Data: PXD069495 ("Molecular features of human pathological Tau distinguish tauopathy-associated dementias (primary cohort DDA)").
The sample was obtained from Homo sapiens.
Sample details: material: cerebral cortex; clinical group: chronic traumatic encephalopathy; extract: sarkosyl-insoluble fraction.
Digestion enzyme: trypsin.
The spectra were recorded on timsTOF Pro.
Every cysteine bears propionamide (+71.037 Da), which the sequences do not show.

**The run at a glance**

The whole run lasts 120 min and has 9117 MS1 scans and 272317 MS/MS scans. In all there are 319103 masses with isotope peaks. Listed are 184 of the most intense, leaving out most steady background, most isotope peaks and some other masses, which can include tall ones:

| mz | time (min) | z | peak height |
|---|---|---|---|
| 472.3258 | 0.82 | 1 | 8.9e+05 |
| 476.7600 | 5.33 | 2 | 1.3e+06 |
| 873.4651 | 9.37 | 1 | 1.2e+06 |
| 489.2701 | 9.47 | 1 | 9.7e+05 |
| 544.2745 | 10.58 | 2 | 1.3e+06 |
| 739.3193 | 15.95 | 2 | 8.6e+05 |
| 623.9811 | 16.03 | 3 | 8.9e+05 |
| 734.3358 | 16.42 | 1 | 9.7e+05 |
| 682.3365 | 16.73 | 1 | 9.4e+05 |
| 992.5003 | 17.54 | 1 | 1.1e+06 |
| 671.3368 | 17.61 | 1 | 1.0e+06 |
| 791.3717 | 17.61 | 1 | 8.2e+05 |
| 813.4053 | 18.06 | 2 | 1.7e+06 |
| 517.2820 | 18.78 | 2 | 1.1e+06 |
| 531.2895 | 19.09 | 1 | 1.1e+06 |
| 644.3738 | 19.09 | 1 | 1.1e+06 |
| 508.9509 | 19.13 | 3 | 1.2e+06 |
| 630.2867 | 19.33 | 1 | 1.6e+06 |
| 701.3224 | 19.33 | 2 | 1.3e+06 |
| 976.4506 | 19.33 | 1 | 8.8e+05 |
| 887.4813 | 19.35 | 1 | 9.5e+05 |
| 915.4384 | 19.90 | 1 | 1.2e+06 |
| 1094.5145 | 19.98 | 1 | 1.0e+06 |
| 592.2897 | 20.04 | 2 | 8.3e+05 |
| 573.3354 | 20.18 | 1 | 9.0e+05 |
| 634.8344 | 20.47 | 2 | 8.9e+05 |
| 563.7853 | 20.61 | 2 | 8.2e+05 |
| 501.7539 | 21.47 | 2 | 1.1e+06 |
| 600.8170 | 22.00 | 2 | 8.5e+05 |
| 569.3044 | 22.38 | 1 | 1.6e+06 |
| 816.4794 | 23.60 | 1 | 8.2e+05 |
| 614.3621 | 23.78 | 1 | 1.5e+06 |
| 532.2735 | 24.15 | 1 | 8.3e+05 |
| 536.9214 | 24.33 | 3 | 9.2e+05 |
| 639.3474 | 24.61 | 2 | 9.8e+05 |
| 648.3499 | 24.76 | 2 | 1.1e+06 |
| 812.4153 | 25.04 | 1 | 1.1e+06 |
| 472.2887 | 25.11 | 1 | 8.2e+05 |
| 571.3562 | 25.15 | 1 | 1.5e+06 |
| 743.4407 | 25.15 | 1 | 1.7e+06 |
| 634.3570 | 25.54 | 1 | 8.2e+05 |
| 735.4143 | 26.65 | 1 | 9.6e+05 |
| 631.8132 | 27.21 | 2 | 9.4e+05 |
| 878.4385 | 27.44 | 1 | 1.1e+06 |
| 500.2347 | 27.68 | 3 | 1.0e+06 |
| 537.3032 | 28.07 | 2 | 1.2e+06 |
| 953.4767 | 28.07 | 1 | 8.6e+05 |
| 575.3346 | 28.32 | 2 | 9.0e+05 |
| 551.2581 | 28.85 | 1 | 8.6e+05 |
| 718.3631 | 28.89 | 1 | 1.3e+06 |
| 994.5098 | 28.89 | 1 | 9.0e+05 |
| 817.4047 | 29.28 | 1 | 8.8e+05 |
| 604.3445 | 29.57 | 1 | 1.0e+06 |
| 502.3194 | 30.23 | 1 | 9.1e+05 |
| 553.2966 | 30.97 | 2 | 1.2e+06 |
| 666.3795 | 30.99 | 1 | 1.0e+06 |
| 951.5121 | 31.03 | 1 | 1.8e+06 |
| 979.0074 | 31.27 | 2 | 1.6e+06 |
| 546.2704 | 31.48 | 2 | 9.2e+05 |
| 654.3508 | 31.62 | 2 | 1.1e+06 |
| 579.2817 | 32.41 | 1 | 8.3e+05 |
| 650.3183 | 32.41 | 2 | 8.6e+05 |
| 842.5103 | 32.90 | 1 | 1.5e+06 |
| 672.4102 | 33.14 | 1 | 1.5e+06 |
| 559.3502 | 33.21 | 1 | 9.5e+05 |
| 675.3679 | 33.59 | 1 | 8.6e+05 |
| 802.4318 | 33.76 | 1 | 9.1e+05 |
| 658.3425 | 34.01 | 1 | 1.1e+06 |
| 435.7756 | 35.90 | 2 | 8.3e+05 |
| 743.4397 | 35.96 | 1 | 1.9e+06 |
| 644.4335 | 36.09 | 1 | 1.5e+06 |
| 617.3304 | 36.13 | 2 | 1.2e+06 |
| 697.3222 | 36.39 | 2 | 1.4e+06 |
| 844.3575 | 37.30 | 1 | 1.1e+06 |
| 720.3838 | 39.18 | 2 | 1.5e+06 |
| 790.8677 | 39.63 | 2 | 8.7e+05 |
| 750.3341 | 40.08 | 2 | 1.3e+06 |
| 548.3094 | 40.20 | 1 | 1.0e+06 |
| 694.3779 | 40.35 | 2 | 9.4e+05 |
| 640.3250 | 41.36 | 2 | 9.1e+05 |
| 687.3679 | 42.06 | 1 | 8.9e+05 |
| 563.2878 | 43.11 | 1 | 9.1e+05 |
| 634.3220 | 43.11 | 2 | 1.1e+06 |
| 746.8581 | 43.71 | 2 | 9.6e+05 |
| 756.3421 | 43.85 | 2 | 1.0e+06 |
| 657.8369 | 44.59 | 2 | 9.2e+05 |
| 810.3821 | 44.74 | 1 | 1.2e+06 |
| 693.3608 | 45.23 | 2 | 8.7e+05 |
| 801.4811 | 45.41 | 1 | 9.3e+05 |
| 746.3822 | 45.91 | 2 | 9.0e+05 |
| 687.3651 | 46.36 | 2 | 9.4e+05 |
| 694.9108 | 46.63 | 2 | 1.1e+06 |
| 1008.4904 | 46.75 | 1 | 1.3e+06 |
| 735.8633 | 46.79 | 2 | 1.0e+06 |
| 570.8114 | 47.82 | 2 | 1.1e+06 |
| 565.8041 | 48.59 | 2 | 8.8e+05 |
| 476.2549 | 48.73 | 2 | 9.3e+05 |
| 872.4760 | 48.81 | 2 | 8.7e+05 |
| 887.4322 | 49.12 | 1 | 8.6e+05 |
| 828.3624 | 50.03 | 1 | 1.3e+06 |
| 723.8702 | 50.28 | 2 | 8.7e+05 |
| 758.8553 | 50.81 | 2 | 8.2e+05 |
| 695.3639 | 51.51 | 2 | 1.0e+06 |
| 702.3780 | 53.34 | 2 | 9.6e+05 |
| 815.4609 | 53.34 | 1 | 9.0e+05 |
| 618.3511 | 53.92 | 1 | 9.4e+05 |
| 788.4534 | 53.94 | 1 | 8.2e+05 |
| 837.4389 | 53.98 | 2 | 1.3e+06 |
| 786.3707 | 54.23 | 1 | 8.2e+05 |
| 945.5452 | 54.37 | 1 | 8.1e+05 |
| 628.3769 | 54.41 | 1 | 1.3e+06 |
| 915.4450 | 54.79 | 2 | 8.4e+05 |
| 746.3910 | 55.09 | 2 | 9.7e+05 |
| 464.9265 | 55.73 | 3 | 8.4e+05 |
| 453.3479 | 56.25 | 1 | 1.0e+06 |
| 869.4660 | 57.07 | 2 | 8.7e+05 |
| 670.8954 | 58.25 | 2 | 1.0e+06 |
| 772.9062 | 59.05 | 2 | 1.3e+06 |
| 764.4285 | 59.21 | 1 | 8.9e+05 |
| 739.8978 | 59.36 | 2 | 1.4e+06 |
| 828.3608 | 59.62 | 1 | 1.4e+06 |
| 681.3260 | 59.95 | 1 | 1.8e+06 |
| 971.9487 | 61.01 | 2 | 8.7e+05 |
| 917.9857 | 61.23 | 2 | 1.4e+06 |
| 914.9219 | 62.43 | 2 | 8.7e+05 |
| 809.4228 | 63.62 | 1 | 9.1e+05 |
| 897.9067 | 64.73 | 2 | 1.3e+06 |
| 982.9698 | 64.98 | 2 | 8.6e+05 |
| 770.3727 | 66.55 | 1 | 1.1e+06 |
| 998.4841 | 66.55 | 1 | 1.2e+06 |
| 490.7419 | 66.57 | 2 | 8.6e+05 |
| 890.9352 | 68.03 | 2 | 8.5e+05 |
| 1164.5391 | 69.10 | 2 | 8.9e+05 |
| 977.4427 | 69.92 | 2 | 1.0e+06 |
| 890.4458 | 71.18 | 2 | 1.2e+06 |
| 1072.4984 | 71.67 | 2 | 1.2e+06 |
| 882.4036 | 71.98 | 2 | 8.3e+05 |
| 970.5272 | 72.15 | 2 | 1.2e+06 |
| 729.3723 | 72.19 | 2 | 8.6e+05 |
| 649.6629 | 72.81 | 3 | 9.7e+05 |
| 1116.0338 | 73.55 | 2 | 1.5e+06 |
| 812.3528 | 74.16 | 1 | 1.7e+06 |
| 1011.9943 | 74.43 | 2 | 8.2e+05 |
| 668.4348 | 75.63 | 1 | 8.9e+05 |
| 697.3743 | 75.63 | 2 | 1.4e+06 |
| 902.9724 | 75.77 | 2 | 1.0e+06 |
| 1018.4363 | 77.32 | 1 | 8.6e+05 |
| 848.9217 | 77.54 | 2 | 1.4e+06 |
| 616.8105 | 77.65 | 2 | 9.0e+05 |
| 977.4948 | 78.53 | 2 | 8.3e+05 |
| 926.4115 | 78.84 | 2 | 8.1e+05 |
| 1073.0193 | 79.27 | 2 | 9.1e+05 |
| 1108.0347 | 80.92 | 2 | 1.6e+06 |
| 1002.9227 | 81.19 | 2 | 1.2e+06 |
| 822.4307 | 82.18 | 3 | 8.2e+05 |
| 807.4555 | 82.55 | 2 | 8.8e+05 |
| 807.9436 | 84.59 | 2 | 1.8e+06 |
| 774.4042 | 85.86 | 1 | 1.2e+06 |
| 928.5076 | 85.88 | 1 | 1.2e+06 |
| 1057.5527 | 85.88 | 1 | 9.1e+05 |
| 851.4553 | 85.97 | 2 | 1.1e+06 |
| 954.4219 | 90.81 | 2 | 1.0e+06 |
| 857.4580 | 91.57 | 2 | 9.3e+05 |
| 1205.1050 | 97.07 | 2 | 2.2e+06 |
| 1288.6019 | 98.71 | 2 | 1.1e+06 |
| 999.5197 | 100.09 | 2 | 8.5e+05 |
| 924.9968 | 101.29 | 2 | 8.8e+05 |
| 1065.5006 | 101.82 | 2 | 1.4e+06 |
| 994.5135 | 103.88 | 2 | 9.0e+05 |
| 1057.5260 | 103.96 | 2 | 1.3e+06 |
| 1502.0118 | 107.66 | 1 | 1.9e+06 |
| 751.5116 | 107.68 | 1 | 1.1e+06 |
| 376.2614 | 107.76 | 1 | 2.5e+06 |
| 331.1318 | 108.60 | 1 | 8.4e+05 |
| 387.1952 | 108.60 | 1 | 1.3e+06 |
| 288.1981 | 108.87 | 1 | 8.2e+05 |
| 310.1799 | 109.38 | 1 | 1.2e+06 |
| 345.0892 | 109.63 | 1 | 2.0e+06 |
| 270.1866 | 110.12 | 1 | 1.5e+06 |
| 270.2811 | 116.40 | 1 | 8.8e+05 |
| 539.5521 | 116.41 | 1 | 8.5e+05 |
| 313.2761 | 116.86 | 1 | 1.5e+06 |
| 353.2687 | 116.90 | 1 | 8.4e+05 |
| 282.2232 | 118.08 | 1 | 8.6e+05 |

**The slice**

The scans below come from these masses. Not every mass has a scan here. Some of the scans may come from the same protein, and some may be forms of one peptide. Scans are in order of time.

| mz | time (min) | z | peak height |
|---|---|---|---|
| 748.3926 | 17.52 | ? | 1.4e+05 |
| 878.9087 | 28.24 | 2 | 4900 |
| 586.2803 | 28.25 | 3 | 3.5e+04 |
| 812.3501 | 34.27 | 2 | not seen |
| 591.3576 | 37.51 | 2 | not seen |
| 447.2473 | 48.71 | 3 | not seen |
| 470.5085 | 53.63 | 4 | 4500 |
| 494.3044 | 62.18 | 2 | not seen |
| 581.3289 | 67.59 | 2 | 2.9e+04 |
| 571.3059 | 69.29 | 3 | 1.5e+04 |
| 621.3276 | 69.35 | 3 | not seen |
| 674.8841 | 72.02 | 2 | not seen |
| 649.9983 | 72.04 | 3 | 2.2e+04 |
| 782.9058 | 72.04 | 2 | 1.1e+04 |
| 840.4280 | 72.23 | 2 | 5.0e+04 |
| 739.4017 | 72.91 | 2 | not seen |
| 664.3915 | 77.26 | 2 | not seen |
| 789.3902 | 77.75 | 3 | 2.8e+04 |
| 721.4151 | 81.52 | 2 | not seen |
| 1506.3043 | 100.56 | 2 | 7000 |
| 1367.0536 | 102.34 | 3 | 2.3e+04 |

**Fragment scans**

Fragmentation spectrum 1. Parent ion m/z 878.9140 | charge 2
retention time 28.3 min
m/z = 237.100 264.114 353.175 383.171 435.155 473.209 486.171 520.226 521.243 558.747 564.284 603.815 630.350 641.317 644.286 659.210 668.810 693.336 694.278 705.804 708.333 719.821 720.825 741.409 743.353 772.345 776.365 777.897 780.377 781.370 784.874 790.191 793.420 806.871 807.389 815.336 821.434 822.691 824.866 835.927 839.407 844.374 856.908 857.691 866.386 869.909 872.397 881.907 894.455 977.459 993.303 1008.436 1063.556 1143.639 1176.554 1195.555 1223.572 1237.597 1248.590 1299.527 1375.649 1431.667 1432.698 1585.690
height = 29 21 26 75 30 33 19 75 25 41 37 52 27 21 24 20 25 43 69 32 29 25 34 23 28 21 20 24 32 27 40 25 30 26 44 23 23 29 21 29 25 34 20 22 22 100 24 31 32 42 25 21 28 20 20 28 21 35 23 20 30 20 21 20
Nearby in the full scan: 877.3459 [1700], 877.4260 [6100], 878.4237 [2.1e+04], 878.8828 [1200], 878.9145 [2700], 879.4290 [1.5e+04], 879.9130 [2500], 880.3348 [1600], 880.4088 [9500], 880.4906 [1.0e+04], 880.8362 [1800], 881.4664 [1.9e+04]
Suggested sequence: TSHGHCGLLSENGAFR 99%
Interpreted peaks:
m/z 564.284: y5+
m/z 693.336: y6+
m/z 780.377: y7+
m/z 1063.556: y10+
m/z 1237.597: y11+
m/z 1431.667: y13+
m/z 784.874: y14++
m/z 383.171: b4+
m/z 520.226: b5+
m/z 694.278: b6+
m/z 977.459: b9+
m/z 776.365: y14-NH3++
m/z 869.909: p-H2O++

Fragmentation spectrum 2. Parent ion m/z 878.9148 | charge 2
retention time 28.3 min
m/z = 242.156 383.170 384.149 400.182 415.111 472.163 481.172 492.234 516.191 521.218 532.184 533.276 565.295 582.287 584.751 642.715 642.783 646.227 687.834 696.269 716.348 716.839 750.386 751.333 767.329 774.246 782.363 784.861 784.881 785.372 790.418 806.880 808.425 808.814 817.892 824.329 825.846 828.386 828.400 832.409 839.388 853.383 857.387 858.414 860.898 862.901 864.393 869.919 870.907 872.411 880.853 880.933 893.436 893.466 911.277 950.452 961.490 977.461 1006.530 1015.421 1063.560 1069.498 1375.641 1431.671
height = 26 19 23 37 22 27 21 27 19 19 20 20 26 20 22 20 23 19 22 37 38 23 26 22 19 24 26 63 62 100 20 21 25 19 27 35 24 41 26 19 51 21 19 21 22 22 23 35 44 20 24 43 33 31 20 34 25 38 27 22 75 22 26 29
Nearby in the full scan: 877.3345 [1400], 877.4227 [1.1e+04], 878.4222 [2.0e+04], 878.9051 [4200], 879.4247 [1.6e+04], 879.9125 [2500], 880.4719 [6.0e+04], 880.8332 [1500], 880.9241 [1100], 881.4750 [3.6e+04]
Same precursor as scan 1 and at about the same time. The peaks in common include scan 1's b4+, b9+, y10+, y13+ and y14++.
Suggested sequence: TSHGHCGLLSENGAFR 99%
Interpreted peaks:
m/z 893.436: y8+
m/z 1006.530: y9+
m/z 1063.560: y10+
m/z 687.834: y12++
m/z 1431.671: y13+
m/z 716.348: y13++
m/z 784.881: y14++
m/z 828.386: y15++
m/z 383.170: b4+
m/z 864.393: b8+
m/z 977.461: b9+
m/z 869.919: p-H2O++

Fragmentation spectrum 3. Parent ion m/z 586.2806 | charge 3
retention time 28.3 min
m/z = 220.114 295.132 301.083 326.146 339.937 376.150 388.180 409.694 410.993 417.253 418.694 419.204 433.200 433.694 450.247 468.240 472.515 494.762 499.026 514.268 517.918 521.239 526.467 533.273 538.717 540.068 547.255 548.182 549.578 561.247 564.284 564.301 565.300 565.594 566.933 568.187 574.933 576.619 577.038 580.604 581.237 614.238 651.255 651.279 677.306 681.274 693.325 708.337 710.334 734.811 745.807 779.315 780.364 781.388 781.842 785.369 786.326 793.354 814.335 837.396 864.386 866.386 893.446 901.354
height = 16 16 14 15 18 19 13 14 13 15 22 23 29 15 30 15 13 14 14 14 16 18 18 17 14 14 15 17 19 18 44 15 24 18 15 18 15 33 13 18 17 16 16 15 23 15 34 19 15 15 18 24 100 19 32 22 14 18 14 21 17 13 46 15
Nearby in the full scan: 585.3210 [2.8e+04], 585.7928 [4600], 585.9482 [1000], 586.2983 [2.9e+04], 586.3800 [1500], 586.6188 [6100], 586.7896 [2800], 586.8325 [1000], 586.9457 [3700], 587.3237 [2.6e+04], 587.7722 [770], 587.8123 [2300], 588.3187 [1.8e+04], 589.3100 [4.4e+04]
The same neutral mass as scan 1, in a different charge state and at about the same time. The peaks in common include that scan's y5+, y6+ and y7+.
Suggested sequence: TSHGHCGLLSENGAFR 90%
Interpreted peaks:
m/z 450.247: y4+
m/z 564.284: y5+
m/z 693.325: y6+
m/z 780.364: y7+
m/z 893.446: y8+
m/z 326.146: b3+
m/z 376.150: b7++
m/z 864.386: b8+
m/z 547.255: y5-NH3+
m/z 494.762: y9-H2O++
m/z 580.604: p-NH3+++

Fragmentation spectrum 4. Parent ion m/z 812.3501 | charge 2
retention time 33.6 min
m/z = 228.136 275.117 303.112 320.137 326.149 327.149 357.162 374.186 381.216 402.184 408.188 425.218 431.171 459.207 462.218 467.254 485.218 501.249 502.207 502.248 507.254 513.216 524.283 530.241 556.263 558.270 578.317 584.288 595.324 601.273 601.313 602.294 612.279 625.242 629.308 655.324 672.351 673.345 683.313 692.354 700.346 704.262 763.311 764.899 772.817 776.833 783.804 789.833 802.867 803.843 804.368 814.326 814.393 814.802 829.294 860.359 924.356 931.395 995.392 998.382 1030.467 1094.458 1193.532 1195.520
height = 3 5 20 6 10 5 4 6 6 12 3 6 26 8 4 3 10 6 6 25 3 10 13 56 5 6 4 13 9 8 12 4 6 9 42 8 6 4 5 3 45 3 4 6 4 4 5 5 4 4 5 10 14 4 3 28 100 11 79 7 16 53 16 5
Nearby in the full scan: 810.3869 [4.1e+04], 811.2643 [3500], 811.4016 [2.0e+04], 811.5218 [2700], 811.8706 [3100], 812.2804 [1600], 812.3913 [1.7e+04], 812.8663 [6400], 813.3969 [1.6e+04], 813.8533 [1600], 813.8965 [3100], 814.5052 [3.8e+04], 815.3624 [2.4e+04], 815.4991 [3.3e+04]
Suggested sequence: AGCQVVAPSDMM(+15.99)DGR 50%; or AGCQVVAPSDM(+15.99)MDGR 45%
The fragments leave the site open.
Interpreted peaks (best match):
m/z 625.242: y5+
m/z 924.356: y8+
m/z 995.392: y9+
m/z 1094.458: y10+
m/z 1193.532: y11+
m/z 776.833: y14++
m/z 303.112: b3+
m/z 431.171: b4+
m/z 530.241: b5+
m/z 629.308: b6+
m/z 700.346: b7+
m/z 860.359: y8-CH4SO+
m/z 931.395: y9-CH4SO+
m/z 1030.467: y10-CH4SO+
m/z 513.216: b5-NH3+
m/z 612.279: b6-NH3+
m/z 683.313: b7-NH3+
m/z 275.117: a3+
m/z 502.248: a5+
m/z 601.313: a6+
m/z 672.351: a7+
m/z 803.843: p-NH3++
m/z 228.136: int(QV)
m/z 402.184: int(CQV)
m/z 501.249: int(CQVV)

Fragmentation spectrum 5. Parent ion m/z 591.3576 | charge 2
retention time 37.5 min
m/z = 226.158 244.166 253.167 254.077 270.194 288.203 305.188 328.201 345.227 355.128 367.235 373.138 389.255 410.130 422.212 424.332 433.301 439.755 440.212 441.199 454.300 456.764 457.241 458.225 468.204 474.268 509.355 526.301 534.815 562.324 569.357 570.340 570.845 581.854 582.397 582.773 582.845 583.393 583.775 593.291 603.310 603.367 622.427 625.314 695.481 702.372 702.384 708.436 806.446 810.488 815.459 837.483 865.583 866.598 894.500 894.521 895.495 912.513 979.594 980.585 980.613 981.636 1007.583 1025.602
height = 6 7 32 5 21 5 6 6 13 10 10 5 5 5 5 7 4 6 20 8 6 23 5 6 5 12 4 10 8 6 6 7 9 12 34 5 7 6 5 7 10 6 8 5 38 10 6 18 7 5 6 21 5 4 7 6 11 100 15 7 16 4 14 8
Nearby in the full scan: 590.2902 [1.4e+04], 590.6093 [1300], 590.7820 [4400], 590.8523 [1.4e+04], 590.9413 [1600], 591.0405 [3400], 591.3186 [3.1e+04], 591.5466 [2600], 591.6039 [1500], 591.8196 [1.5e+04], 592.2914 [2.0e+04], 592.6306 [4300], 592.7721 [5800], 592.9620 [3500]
Suggested sequence: LRPLVEEGLR 99%
Interpreted peaks:
m/z 288.203: y2+
m/z 345.227: y3+
m/z 474.268: y4+
m/z 603.310: y5+
m/z 702.384: y6+
m/z 815.459: y7+
m/z 912.513: y8+
m/z 456.764: y8++
m/z 534.815: y9++
m/z 270.194: b2+
m/z 708.436: b6+
m/z 837.483: b7+
m/z 894.500: b8+
m/z 1007.583: b9+
m/z 328.201: y3-NH3+
m/z 457.241: y4-NH3+
m/z 895.495: y8-NH3+
m/z 526.301: y9-NH3++
m/z 253.167: b2-NH3+
m/z 979.594: a9+
m/z 582.845: p-NH3++

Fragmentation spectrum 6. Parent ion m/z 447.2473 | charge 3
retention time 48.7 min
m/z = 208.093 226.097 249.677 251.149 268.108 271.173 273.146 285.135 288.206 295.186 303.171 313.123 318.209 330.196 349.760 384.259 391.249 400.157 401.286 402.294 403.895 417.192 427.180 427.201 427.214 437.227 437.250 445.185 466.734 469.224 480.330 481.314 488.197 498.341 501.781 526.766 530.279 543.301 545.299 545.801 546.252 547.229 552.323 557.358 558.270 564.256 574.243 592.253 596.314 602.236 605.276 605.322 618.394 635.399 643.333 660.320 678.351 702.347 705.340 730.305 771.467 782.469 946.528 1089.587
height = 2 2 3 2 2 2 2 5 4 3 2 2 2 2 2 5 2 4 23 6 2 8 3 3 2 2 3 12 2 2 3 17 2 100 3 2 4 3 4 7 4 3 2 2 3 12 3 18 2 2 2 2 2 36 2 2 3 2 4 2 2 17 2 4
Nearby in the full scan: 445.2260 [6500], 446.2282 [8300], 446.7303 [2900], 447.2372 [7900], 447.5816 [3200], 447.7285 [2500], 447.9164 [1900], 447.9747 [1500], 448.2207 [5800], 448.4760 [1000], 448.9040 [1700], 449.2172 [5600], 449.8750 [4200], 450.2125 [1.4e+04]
Suggested sequence: LHSGYFHPLLR 99%
Interpreted peaks:
m/z 288.206: y2+
m/z 401.286: y3+
m/z 498.341: y4+
m/z 249.677: y4++
m/z 635.399: y5+
m/z 318.209: y5++
m/z 782.469: y6+
m/z 501.781: y8++
m/z 1089.587: y9+
m/z 545.299: y9++
m/z 251.149: b2+
m/z 558.270: b5+
m/z 705.340: b6+
m/z 526.766: b9++
m/z 271.173: y2-NH3+
m/z 384.259: y3-NH3+
m/z 480.330: y4-H2O+
m/z 481.314: y4-NH3+
m/z 605.322: y10-NH3++
m/z 285.135: int(FH)
m/z 445.185: int(HSGY)

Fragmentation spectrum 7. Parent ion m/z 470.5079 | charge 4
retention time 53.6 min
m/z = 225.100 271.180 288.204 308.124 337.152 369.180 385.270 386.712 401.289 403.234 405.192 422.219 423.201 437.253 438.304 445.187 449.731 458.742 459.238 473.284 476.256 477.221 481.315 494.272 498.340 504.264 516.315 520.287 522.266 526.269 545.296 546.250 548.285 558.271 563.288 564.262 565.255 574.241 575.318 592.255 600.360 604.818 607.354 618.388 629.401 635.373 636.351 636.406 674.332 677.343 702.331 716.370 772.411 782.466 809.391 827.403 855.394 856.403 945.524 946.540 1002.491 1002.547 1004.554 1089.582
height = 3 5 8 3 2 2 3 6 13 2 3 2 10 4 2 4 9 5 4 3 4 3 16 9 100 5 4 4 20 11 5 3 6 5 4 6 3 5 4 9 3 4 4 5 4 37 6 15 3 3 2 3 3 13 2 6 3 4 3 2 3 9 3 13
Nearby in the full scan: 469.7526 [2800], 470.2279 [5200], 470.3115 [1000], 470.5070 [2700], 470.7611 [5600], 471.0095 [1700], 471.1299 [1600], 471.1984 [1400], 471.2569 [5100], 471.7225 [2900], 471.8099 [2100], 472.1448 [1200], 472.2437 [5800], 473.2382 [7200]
Compared with scan 6, this peptide measures about 539.28 Da heavier. Shared peaks include that scan's y2+, y3+, y4+, y6+, y9+ and y9++.
Suggested sequence: QPQSVLHSGYFHPLLR 90%
Interpreted peaks:
m/z 288.204: y2+
m/z 401.289: y3+
m/z 498.340: y4+
m/z 782.466: y6+
m/z 945.524: y7+
m/z 1002.547: y8+
m/z 1089.582: y9+
m/z 545.296: y9++
m/z 271.180: y2-NH3+
m/z 481.315: y4-NH3+
m/z 604.818: y10-H2O++
m/z 337.152: b3-NH3+
m/z 423.201: b4-H2O+
m/z 522.266: b5-H2O+
m/z 772.411: b7-H2O+
m/z 386.712: b7-H2O++
m/z 458.742: b9-H2O++
m/z 225.100: int(HS)
m/z 308.124: int(SGY)
m/z 437.253: int(SVLH)

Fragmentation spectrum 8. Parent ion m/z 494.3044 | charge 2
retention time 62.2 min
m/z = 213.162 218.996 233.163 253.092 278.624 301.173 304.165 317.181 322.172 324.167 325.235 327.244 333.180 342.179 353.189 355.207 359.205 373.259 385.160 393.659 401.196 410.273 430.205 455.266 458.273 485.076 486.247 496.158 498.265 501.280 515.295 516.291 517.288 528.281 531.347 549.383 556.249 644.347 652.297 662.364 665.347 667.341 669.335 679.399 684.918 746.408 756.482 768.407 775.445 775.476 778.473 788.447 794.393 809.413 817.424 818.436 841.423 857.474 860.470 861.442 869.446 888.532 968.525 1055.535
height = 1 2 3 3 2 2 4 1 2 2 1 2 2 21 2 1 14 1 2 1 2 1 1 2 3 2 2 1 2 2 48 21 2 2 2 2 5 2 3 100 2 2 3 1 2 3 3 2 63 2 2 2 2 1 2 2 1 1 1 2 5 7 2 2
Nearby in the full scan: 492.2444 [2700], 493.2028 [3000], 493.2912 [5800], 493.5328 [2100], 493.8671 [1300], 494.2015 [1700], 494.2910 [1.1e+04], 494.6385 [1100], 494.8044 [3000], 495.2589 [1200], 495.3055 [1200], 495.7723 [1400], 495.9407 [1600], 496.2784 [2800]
Suggested sequence: VLIFGVPSR 99%
Interpreted peaks:
m/z 359.205: y3+
m/z 458.273: y4+
m/z 515.295: y5+
m/z 662.364: y6+
m/z 775.445: y7+
m/z 888.532: y8+
m/z 213.162: b2+
m/z 342.179: y3-NH3+
m/z 498.265: y5-NH3+
m/z 644.347: y6-H2O+
m/z 304.165: int(FGV)

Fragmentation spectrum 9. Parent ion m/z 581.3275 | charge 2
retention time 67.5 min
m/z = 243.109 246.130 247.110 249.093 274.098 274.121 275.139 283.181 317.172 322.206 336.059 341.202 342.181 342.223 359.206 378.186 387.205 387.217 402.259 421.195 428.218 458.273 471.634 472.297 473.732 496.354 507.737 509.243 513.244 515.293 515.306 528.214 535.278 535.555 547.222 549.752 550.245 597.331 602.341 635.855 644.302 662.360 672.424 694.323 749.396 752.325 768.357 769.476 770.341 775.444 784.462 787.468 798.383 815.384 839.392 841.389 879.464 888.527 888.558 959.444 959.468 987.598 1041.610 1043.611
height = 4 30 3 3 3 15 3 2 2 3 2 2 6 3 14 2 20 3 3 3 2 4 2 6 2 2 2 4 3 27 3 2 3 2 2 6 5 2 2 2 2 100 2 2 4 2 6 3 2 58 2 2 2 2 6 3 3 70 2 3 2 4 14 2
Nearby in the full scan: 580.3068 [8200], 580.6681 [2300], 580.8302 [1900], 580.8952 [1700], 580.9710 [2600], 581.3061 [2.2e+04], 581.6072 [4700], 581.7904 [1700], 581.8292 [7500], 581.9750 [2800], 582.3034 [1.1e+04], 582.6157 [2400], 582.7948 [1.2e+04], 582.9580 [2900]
Compared with scan 8, the neutral mass is about 174.05 Da heavier. The peaks in common include scan 8's y3+, y4+, y5+, y6+, y7+ and y8+. Moved by the same mass: that scan's b2+ to 387.205 (b3+ here).
Suggested sequence: CVLIFGVPSR 99%
Interpreted peaks:
m/z 359.206: y3+
m/z 458.273: y4+
m/z 515.293: y5+
m/z 662.360: y6+
m/z 775.444: y7+
m/z 888.527: y8+
m/z 987.598: y9+
m/z 274.121: b2+
m/z 387.205: b3+
m/z 342.181: y3-NH3+

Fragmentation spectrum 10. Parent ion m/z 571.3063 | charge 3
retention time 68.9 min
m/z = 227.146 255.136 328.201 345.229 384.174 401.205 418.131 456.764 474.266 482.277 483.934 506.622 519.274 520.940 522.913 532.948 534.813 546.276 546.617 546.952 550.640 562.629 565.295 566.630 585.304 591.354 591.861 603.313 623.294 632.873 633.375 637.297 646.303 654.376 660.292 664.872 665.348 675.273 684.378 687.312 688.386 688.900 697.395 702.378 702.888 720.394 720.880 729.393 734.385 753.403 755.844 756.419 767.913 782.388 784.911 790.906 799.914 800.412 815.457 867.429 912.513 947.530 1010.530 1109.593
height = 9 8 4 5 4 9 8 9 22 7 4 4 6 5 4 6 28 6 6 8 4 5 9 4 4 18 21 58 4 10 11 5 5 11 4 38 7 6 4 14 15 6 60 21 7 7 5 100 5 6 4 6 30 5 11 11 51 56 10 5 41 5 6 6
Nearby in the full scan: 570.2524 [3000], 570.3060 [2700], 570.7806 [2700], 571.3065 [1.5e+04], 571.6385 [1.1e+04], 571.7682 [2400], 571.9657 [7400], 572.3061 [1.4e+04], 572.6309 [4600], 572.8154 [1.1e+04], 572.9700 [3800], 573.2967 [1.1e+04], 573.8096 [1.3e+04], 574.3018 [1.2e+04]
Suggested sequence: (+27.99)-LEEMLRPLVEEGLR 35%
Interpreted peaks:
m/z 345.229: y3+
m/z 474.266: y4+
m/z 603.313: y5+
m/z 702.378: y6+
m/z 815.457: y7+
m/z 912.513: y8+
m/z 456.764: y8++
m/z 534.813: y9++
m/z 591.354: y10++
m/z 800.412: b6+
m/z 1010.530: b8+
m/z 1109.593: b9+
m/z 328.201: y3-NH3+
m/z 585.304: y5-H2O+
m/z 684.378: y6-H2O+
m/z 782.388: b6-H2O+
m/z 565.295: p-H2O+++
m/z 591.861: y10++ isotope

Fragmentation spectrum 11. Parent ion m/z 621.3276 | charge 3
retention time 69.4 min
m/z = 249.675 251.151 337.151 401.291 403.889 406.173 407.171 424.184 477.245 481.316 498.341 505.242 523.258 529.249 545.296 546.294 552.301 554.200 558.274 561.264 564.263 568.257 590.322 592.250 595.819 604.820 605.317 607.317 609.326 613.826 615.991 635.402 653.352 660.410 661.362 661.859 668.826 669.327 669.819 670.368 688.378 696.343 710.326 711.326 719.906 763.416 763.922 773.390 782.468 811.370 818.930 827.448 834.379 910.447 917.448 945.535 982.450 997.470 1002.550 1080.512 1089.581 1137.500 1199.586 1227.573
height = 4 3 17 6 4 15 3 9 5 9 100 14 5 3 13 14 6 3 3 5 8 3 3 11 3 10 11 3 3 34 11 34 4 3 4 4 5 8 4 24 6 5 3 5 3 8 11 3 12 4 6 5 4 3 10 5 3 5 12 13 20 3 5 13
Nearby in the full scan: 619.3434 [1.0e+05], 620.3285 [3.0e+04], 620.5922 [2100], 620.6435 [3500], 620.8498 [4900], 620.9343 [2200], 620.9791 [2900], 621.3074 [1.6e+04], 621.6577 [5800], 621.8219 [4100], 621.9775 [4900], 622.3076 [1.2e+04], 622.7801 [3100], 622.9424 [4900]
Compared with scan 7, the neutral mass is about 17.04 Da lighter. The peaks in common include scan 7's y3+, y4+, y6+, y7+, y8+, y9+ and y9++.
Suggested sequence: (-17.03)-QPQSVLHSGYFHPLLR 99%
Interpreted peaks:
m/z 401.291: y3+
m/z 498.341: y4+
m/z 249.675: y4++
m/z 635.402: y5+
m/z 782.468: y6+
m/z 945.535: y7+
m/z 1002.550: y8+
m/z 1089.581: y9+
m/z 545.296: y9++
m/z 613.826: y10++
m/z 670.368: y11++
m/z 719.906: y12++
m/z 763.416: y13++
m/z 827.448: y14++
m/z 337.151: b3+
m/z 424.184: b4+
m/z 523.258: b5+
m/z 773.390: b7+
m/z 917.448: b9+
m/z 1080.512: b10+
m/z 1227.573: b11+
m/z 481.316: y4-NH3+
m/z 604.820: y10-H2O++
m/z 605.317: y10-NH3++
m/z 661.362: y11-H2O++
m/z 661.859: y11-NH3++
m/z 818.930: y14-NH3++
m/z 406.173: b4-H2O+
m/z 505.242: b5-H2O+
m/z 1199.586: a11+
m/z 251.151: int(LH)
m/z 763.922: y13++ isotope

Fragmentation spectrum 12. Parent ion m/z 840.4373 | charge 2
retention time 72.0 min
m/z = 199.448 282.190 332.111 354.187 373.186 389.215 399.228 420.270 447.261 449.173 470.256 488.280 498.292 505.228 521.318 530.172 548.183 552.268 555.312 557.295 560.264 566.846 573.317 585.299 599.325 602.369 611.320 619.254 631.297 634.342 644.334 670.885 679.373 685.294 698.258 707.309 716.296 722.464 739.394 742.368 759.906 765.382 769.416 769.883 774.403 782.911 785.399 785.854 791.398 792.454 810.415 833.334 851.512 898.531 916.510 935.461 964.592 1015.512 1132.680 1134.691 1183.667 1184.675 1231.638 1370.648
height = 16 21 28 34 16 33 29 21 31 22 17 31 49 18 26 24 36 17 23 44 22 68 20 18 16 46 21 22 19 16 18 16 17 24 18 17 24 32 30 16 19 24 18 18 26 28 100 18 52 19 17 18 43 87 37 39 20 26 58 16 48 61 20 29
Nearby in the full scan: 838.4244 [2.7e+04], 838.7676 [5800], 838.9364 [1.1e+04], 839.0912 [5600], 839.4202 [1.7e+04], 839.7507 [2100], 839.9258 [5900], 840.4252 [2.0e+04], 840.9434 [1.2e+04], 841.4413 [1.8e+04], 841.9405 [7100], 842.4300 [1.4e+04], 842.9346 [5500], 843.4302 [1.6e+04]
Suggested sequence: DSEESPAIEAIHLLR 99%
Interpreted peaks:
m/z 722.464: y6+
m/z 851.512: y7+
m/z 964.592: y8+
m/z 1132.680: y10+
m/z 566.846: y10++
m/z 739.394: y13++
m/z 782.911: y14++
m/z 332.111: b3+
m/z 548.183: b5+
m/z 521.318: y4-NH3+
m/z 774.403: y14-NH3++
m/z 530.172: b5-H2O+
m/z 698.258: b7-H2O+
m/z 631.297: b12-H2O++

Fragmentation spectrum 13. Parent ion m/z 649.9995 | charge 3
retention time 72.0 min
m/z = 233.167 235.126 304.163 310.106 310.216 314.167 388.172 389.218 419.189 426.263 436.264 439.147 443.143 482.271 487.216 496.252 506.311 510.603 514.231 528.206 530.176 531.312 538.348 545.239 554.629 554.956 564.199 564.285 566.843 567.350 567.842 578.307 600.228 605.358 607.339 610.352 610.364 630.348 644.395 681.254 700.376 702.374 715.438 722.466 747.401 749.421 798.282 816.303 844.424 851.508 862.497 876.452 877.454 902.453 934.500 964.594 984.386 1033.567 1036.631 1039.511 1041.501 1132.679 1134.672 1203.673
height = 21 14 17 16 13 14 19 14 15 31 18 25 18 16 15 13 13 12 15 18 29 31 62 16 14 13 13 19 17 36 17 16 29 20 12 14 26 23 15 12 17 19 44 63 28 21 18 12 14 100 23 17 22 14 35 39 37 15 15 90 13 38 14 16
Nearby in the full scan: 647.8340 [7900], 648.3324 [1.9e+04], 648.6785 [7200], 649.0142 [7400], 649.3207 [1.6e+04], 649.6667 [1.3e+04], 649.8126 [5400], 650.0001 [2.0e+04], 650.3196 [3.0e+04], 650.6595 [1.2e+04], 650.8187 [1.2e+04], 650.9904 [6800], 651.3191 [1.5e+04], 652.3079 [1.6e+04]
Suggested sequence: GSAADSEE(-18.01)SPAIEAIHLLR 10%; or GSAADS(-18.01)EESPAIEAIHLLR 10%; or GSAAD(-18.01)SEESPAIEAIHLLR 10%; or GSAADSE(-18.01)ESPAIEAIHLLR 5%
The fragments leave the site open.
Interpreted peaks (best match):
m/z 538.348: y4+
m/z 722.466: y6+
m/z 851.508: y7+
m/z 426.263: y7++
m/z 964.594: y8+
m/z 1132.679: y10+
m/z 566.843: y10++
m/z 610.364: y11++
m/z 902.453: y17++
m/z 816.303: b9+
m/z 984.386: b11+
m/z 600.228: b7-H2O+
m/z 798.282: b9-H2O+
m/z 443.143: int(DSEE(-18.01))

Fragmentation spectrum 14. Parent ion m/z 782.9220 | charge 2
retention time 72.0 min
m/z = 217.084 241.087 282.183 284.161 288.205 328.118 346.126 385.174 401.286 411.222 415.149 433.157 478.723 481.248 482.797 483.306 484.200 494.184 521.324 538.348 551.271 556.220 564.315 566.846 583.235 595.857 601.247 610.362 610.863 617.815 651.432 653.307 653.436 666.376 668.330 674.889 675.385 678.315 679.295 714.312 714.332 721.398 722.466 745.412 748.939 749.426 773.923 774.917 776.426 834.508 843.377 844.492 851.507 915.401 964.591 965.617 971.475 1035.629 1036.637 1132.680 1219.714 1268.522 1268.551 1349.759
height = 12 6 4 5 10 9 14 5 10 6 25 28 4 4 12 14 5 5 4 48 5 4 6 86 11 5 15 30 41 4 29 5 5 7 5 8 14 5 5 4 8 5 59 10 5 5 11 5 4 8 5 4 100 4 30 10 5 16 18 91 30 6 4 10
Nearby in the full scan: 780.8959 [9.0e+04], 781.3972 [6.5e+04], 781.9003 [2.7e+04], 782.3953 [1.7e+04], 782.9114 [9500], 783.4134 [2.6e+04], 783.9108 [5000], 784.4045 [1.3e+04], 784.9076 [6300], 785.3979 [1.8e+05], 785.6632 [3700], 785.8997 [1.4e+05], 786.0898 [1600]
Against scan 12, this peptide measures about 115.03 Da lighter. The peaks in common include scan 12's y6+, y7+, y8+, y10+ and y10++. Moved by the same mass: scan 12's b3+ to 217.084 (b2+ here), b5+ to 433.157 (b4+ here).
Suggested sequence: SEESPAIEAIHLLR 99%
Interpreted peaks:
m/z 288.205: y2+
m/z 401.286: y3+
m/z 538.348: y4+
m/z 651.432: y5+
m/z 722.466: y6+
m/z 851.507: y7+
m/z 964.591: y8+
m/z 482.797: y8++
m/z 1035.629: y9+
m/z 1132.680: y10+
m/z 566.846: y10++
m/z 1219.714: y11+
m/z 610.362: y11++
m/z 674.889: y12++
m/z 217.084: b2+
m/z 346.126: b3+
m/z 433.157: b4+
m/z 601.247: b6+
m/z 714.332: b7+
m/z 843.377: b8+
m/z 521.324: y4-NH3+
m/z 666.376: y12-NH3++
m/z 328.118: b3-H2O+
m/z 415.149: b4-H2O+
m/z 583.235: b6-H2O+
m/z 773.923: p-H2O++
m/z 282.183: int(PAI)
m/z 385.174: int(ESPA)
m/z 411.222: int(PAIE)
m/z 610.863: y11++ isotope
m/z 1036.637: y9+ isotope

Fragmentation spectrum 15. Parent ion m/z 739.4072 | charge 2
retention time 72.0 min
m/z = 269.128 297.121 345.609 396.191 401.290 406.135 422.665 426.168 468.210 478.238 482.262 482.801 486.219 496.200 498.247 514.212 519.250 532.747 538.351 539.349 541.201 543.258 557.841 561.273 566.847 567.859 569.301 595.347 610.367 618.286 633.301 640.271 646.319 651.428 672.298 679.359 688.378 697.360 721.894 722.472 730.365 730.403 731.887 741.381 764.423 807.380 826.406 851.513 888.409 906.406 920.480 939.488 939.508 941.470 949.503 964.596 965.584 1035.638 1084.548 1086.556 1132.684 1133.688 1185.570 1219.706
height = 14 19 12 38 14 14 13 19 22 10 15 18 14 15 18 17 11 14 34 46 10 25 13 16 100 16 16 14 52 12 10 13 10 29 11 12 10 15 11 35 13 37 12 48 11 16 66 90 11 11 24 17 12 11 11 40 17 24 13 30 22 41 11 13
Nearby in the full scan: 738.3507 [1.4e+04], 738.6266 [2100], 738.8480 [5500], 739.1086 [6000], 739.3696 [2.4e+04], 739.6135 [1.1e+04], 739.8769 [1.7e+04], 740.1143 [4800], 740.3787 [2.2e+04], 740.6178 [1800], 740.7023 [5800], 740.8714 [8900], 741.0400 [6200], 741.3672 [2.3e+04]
Relative to scan 14, this peptide measures about 87.03 Da lighter. The peaks in common include scan 14's y7+, y8+, y8++, y9+, y10+, y10++, y11+ and y11++. Shifted by that mass: that scan's b6+ to 514.212 (b5+ here).
Suggested sequence: EESPAIEAIHLLR 99%
Interpreted peaks:
m/z 401.290: y3+
m/z 538.351: y4+
m/z 651.428: y5+
m/z 722.472: y6+
m/z 851.513: y7+
m/z 964.596: y8+
m/z 482.801: y8++
m/z 1035.638: y9+
m/z 1132.684: y10+
m/z 566.847: y10++
m/z 1219.706: y11+
m/z 610.367: y11++
m/z 514.212: b5+
m/z 557.841: y10-H2O++
m/z 496.200: b5-H2O+
m/z 486.219: a5+
m/z 730.403: p-H2O++
m/z 482.262: int(PAIEA)
m/z 595.347: int(PAIEAI)

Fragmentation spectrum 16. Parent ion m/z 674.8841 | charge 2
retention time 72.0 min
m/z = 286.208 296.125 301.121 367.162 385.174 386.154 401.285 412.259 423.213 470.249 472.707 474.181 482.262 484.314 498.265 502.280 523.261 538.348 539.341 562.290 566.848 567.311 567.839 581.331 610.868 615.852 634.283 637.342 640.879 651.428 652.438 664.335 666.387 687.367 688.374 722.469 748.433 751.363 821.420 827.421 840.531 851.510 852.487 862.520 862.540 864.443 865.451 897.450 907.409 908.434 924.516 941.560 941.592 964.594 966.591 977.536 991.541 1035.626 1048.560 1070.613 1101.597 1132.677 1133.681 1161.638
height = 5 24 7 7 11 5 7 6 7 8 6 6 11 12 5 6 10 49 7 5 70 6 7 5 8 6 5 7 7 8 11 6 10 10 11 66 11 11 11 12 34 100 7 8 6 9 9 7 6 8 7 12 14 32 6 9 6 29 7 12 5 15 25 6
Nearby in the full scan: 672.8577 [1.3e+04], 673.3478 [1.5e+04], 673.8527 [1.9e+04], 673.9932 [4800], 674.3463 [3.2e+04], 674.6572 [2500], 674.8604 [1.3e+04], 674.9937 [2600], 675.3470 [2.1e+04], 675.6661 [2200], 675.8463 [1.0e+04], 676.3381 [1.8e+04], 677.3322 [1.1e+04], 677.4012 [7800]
Compared with scan 15, this peptide measures about 129.05 Da lighter. The peaks in common include that scan's y4+, y5+, y6+, y7+, y8+, y9+, y10+ and y10++. Shifted by that mass: scan 15's b5+ to 385.174 (b4+ here).
Suggested sequence: ESPAIEAIHLLR 99%
Interpreted peaks:
m/z 401.285: y3+
m/z 538.348: y4+
m/z 651.428: y5+
m/z 722.469: y6+
m/z 851.510: y7+
m/z 964.594: y8+
m/z 1035.626: y9+
m/z 1132.677: y10+
m/z 566.848: y10++
m/z 385.174: b4+
m/z 498.265: b5+
m/z 296.125: b3-H2O+
m/z 367.162: b4-H2O+
m/z 482.262: int(PAIEA)

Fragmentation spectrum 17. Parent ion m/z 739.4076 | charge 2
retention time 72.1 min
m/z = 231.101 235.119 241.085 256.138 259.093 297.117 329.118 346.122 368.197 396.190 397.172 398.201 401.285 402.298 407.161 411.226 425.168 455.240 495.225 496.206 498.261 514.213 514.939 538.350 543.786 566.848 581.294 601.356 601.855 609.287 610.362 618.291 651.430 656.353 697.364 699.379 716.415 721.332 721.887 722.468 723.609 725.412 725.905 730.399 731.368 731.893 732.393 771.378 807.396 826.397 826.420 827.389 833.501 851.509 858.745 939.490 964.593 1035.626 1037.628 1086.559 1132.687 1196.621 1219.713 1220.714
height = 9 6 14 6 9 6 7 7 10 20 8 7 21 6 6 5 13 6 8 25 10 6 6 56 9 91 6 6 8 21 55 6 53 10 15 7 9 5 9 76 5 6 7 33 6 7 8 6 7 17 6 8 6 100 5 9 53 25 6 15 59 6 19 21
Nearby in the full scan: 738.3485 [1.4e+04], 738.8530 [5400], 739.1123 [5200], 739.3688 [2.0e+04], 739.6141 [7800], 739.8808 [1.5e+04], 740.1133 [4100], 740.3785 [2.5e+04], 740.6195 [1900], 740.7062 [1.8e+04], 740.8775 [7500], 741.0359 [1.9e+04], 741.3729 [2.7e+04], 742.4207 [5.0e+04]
The same precursor as scan 15 and at about the same time. Recurring here: that scan's y6+, y7+, y8+, y9+, y10+, y10++, y11+ and y11++.
Suggested sequence: EESPAIEAIHLLR 99%
Interpreted peaks:
m/z 401.285: y3+
m/z 538.350: y4+
m/z 651.430: y5+
m/z 722.468: y6+
m/z 851.509: y7+
m/z 964.593: y8+
m/z 1035.626: y9+
m/z 1132.687: y10+
m/z 566.848: y10++
m/z 1219.713: y11+
m/z 610.362: y11++
m/z 259.093: b2+
m/z 346.122: b3+
m/z 514.213: b5+
m/z 827.389: b8+
m/z 833.501: y7-H2O+
m/z 601.356: y11-H2O++
m/z 601.855: y11-NH3++
m/z 241.085: b2-H2O+
m/z 425.168: b4-H2O+
m/z 496.206: b5-H2O+
m/z 609.287: b6-H2O+
m/z 231.101: a2+
m/z 730.399: p-H2O++
m/z 411.226: int(PAIE)
m/z 1220.714: y11+ isotope

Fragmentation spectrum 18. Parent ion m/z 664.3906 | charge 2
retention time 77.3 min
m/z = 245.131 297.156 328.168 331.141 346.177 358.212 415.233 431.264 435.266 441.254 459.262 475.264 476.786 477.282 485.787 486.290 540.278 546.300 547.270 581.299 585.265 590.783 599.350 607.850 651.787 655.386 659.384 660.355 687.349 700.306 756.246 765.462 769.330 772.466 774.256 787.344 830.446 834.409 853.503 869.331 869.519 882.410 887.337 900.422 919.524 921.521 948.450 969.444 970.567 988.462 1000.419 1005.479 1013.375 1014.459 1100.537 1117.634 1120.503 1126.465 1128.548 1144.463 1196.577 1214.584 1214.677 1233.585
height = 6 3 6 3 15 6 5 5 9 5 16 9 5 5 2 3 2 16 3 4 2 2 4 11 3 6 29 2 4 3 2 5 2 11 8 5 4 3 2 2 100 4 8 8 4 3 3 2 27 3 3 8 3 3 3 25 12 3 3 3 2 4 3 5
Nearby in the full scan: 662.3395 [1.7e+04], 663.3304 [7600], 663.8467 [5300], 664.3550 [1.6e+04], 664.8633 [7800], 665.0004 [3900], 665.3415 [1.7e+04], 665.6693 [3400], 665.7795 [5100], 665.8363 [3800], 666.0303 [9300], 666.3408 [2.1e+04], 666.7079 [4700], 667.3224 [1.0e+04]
Suggested sequence: LPFTPILASVNR 99%
Interpreted peaks:
m/z 475.264: y4+
m/z 546.300: y5+
m/z 659.384: y6+
m/z 772.466: y7+
m/z 869.519: y8+
m/z 435.266: y8++
m/z 970.567: y9+
m/z 485.787: y9++
m/z 1117.634: y10+
m/z 1214.677: y11+
m/z 607.850: y11++
m/z 358.212: b3+
m/z 459.262: b4+
m/z 476.786: y9-H2O++
m/z 441.254: b4-H2O+
m/z 431.264: a4+
m/z 655.386: p-H2O++
m/z 328.168: int(PFT-H2O)
m/z 346.177: int(PFT)
m/z 486.290: y9++ isotope

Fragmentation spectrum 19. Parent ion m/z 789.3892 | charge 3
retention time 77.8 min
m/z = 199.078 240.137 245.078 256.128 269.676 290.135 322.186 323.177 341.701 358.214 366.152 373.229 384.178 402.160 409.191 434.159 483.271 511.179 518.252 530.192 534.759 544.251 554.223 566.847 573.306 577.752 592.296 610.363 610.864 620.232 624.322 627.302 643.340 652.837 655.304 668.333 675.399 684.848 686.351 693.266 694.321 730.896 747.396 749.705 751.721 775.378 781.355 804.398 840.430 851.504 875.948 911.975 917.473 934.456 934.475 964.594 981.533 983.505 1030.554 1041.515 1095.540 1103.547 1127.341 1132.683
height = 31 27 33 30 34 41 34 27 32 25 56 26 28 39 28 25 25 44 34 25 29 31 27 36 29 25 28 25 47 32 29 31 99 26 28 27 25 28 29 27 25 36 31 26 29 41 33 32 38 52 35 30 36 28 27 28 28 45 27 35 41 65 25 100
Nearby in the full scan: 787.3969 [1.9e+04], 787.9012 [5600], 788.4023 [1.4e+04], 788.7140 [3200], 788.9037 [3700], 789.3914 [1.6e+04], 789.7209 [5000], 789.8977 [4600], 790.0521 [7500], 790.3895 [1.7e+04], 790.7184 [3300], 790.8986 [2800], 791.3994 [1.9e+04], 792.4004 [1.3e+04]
Against scan 12, the neutral mass is about 686.29 Da heavier. The peaks in common include that scan's y7+, y8+, y10+ and y10++.
Suggested sequence: DERGSAADSEESPAIEAIHLLR 90%
Interpreted peaks:
m/z 269.676: y4++
m/z 851.504: y7+
m/z 964.594: y8+
m/z 1132.683: y10+
m/z 566.847: y10++
m/z 610.363: y11++
m/z 840.430: y15++
m/z 875.948: y16++
m/z 983.505: y19++
m/z 245.078: b2+
m/z 730.896: y13-NH3++
m/z 693.266: b14-NH3++
m/z 256.128: int(SPA)
m/z 322.186: int(AIH)

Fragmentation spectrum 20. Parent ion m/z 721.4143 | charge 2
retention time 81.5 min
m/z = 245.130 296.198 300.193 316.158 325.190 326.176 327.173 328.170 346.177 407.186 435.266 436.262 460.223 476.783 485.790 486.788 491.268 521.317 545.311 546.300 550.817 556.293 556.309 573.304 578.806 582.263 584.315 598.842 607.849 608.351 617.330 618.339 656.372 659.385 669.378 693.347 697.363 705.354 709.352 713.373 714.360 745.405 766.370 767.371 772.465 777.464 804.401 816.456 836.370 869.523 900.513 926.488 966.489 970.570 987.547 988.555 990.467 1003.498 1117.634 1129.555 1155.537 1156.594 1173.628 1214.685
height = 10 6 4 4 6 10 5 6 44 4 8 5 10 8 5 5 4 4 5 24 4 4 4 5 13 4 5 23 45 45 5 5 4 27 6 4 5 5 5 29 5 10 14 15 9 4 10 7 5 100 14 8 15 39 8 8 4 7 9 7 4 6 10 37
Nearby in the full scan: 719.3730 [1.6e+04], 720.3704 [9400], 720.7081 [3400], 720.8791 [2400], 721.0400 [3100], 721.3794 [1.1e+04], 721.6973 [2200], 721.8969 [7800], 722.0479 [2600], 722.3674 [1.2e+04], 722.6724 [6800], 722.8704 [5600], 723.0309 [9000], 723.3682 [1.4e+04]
Relative to scan 18, the neutral mass is about 114.05 Da heavier. The peaks in common include that scan's y7+, y8+, y8++, y9+, y9++, y10+, y11+ and y11++. Moved by the same mass: that scan's b4+ to 573.304 (b5+ here).
Suggested sequence: NLPFTPILASVNR 99%
Interpreted peaks:
m/z 546.300: y5+
m/z 659.385: y6+
m/z 772.465: y7+
m/z 869.523: y8+
m/z 435.266: y8++
m/z 970.570: y9+
m/z 485.790: y9++
m/z 1117.634: y10+
m/z 1214.685: y11+
m/z 607.849: y11++
m/z 325.190: b3+
m/z 573.304: b5+
m/z 476.783: y9-H2O++
m/z 598.842: y11-H2O++
m/z 545.311: a5+
m/z 245.130: int(PF)
m/z 346.177: int(PFT)
m/z 608.351: y11++ isotope

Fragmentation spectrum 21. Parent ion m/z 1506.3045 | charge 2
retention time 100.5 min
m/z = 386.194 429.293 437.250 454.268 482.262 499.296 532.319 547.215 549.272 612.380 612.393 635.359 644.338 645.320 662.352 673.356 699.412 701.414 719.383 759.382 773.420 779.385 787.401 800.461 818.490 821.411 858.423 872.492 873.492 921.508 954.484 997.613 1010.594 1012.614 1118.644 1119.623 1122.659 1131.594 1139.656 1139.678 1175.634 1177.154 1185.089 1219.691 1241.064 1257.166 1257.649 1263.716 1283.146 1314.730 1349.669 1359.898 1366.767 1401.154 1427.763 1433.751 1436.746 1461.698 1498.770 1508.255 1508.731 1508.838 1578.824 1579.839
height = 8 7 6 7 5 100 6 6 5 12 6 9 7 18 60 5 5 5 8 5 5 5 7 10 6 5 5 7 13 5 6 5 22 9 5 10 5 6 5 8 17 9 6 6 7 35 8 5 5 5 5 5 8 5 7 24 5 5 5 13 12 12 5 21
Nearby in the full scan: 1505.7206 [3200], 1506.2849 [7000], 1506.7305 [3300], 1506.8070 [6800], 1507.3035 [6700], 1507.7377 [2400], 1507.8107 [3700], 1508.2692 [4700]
Suggested sequence: ASNLIYPIFVTDVPDDIQPITSLPGVAR 90%
Interpreted peaks:
m/z 612.380: y6+
m/z 699.412: y7+
m/z 800.461: y8+
m/z 1010.594: y10+
m/z 1366.767: y13+
m/z 1578.824: y15+
m/z 1175.634: y22++
m/z 1257.166: y23++
m/z 499.296: b5+
m/z 662.352: b6+
m/z 872.492: b8+
m/z 1118.644: b10+
m/z 1219.691: b11+
m/z 1433.751: b13+
m/z 482.262: b5-NH3+
m/z 644.338: b6-H2O+
m/z 645.320: b6-NH3+
m/z 673.356: int(PIFVTD)

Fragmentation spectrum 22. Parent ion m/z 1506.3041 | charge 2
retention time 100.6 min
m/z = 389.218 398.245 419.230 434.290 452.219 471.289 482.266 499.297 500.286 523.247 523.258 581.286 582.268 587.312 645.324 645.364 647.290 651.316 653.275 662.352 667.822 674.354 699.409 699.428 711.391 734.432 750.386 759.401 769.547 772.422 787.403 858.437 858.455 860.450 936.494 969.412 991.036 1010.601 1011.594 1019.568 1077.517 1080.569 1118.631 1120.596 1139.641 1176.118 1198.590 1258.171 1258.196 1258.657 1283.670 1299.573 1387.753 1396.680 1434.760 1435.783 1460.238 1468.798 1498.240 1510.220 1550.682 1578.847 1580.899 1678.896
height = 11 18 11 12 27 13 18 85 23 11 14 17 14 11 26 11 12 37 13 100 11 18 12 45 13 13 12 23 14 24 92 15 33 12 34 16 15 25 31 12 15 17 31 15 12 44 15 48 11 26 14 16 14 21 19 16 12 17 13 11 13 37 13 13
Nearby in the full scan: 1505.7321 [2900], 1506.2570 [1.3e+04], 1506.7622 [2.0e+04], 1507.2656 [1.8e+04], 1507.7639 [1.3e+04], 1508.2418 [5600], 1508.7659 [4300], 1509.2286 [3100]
The same precursor as scan 21 and at about the same time. The peaks in common include that scan's b5+, b6+, b10+, y7+, y10+ and y15+.
Suggested sequence: ASNLIYPIFVTDVPDDIQPITSLPGVAR 55%
Interpreted peaks:
m/z 699.409: y7+
m/z 1010.601: y10+
m/z 1578.847: y15+
m/z 499.297: b5+
m/z 662.352: b6+
m/z 759.401: b7+
m/z 1019.568: b9+
m/z 1118.631: b10+
m/z 482.266: b5-NH3+
m/z 645.324: b6-NH3+

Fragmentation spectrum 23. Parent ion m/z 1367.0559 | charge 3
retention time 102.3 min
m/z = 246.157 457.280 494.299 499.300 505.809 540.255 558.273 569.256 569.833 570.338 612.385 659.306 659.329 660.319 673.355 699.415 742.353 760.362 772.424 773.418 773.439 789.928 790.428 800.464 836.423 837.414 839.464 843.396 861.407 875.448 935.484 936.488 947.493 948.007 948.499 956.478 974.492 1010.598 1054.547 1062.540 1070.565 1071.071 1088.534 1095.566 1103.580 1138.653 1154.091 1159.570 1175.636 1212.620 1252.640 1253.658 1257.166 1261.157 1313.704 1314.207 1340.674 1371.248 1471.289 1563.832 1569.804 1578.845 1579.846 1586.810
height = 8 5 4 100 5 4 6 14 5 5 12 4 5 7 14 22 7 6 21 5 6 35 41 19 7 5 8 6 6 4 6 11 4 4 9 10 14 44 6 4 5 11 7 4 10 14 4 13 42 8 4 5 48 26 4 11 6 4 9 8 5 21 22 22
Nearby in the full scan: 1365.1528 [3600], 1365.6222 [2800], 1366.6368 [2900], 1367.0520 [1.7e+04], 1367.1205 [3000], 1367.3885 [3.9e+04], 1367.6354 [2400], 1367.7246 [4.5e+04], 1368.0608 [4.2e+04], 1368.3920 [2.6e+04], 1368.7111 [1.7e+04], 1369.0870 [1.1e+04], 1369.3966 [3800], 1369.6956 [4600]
Relative to scan 21, the neutral mass is about 1087.55 Da heavier. Recurring here: scan 21's y6+, y7+, y8+, y10+, y15+, y22++ and y23++.
Suggested sequence: AWQTATTTLNASNLIYPIFVTDVPDDIQPITSLPGVAR 99%
Interpreted peaks:
m/z 246.157: y2+
m/z 499.300: y5+
m/z 612.385: y6+
m/z 699.415: y7+
m/z 800.464: y8+
m/z 457.280: y9++
m/z 1010.598: y10+
m/z 505.809: y10++
m/z 1138.653: y11+
m/z 569.833: y11++
m/z 1578.845: y15+
m/z 789.928: y15++
m/z 839.464: y16++
m/z 947.493: y18++
m/z 1070.565: y20++
m/z 1175.636: y22++
m/z 1257.166: y23++
m/z 1313.704: y24++
m/z 558.273: b5+
m/z 659.306: b6+
m/z 760.362: b7+
m/z 861.407: b8+
m/z 974.492: b9+
m/z 1088.534: b10+
m/z 1159.570: b11+
m/z 1586.810: b15+
m/z 540.255: b5-H2O+
m/z 742.353: b7-H2O+
m/z 843.396: b8-H2O+
m/z 956.478: b9-H2O+
m/z 1569.804: b15-NH3+
m/z 569.256: int(PDDIQ)
m/z 673.355: int(PIFVTD)
m/z 570.338: y11++ isotope
m/z 790.428: y15++ isotope
m/z 1071.071: y20++ isotope
m/z 1314.207: y24++ isotope
m/z 1579.846: y15+ isotope

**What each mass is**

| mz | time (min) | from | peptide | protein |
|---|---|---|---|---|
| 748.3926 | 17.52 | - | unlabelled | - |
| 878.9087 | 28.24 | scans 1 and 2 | TSHGHCGLLSENGAFR | ALAD |
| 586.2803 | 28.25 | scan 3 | TSHGHCGLLSENGAFR | ALAD |
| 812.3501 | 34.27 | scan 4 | AGCQVVAPSDMM(+15.99)DGR (site uncertain) | ALAD |
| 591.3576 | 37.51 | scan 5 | LRPLVEEGLR | ALAD |
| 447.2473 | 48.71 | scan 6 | LHSGYFHPLLR | ALAD |
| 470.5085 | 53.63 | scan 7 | QPQSVLHSGYFHPLLR | ALAD |
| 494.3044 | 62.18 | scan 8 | VLIFGVPSR | ALAD |
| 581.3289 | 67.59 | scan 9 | CVLIFGVPSR | ALAD |
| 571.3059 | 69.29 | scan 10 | (+27.99)-LEEMLRPLVEEGLR (only a guess) | ALAD, if the peptide is right |
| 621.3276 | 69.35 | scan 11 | (-17.03)-QPQSVLHSGYFHPLLR | ALAD |
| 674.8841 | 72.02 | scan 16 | ESPAIEAIHLLR | ALAD |
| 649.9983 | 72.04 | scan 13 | GSAADSEE(-18.01)SPAIEAIHLLR (only a guess) | ALAD, if the peptide is right |
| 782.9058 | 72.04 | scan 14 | SEESPAIEAIHLLR | ALAD |
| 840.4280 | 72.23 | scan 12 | DSEESPAIEAIHLLR | ALAD |
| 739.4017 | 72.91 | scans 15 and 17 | EESPAIEAIHLLR | ALAD |
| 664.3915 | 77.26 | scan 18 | LPFTPILASVNR | SLC44A1 |
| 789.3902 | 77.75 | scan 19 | DERGSAADSEESPAIEAIHLLR | ALAD |
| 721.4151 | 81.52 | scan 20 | NLPFTPILASVNR | SLC44A1 |
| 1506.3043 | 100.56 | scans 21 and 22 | ASNLIYPIFVTDVPDDIQPITSLPGVAR | ALAD |
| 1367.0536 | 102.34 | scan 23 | AWQTATTTLNASNLIYPIFVTDVPDDIQPITSLPGVAR | ALAD |

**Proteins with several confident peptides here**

- Scans 1, 2, 3, 4, 5, 6, 7, 8, 9, 11, 12, 14, 15, 16, 17, 19, 21 and 23: 14 peptides of Delta-aminolevulinic acid dehydratase (ALAD, P13716). These scans cover residues 2-55, 65-84, 88-109, 127-142 and 160-174 of its 330 residues. Scans 10, 13 and 22 may belong here too.
- Scans 18 and 20: 2 peptides of Choline transporter-like protein 1 (SLC44A1, Q8WWI5). These scans cover residues 422-434 of its 657 residues.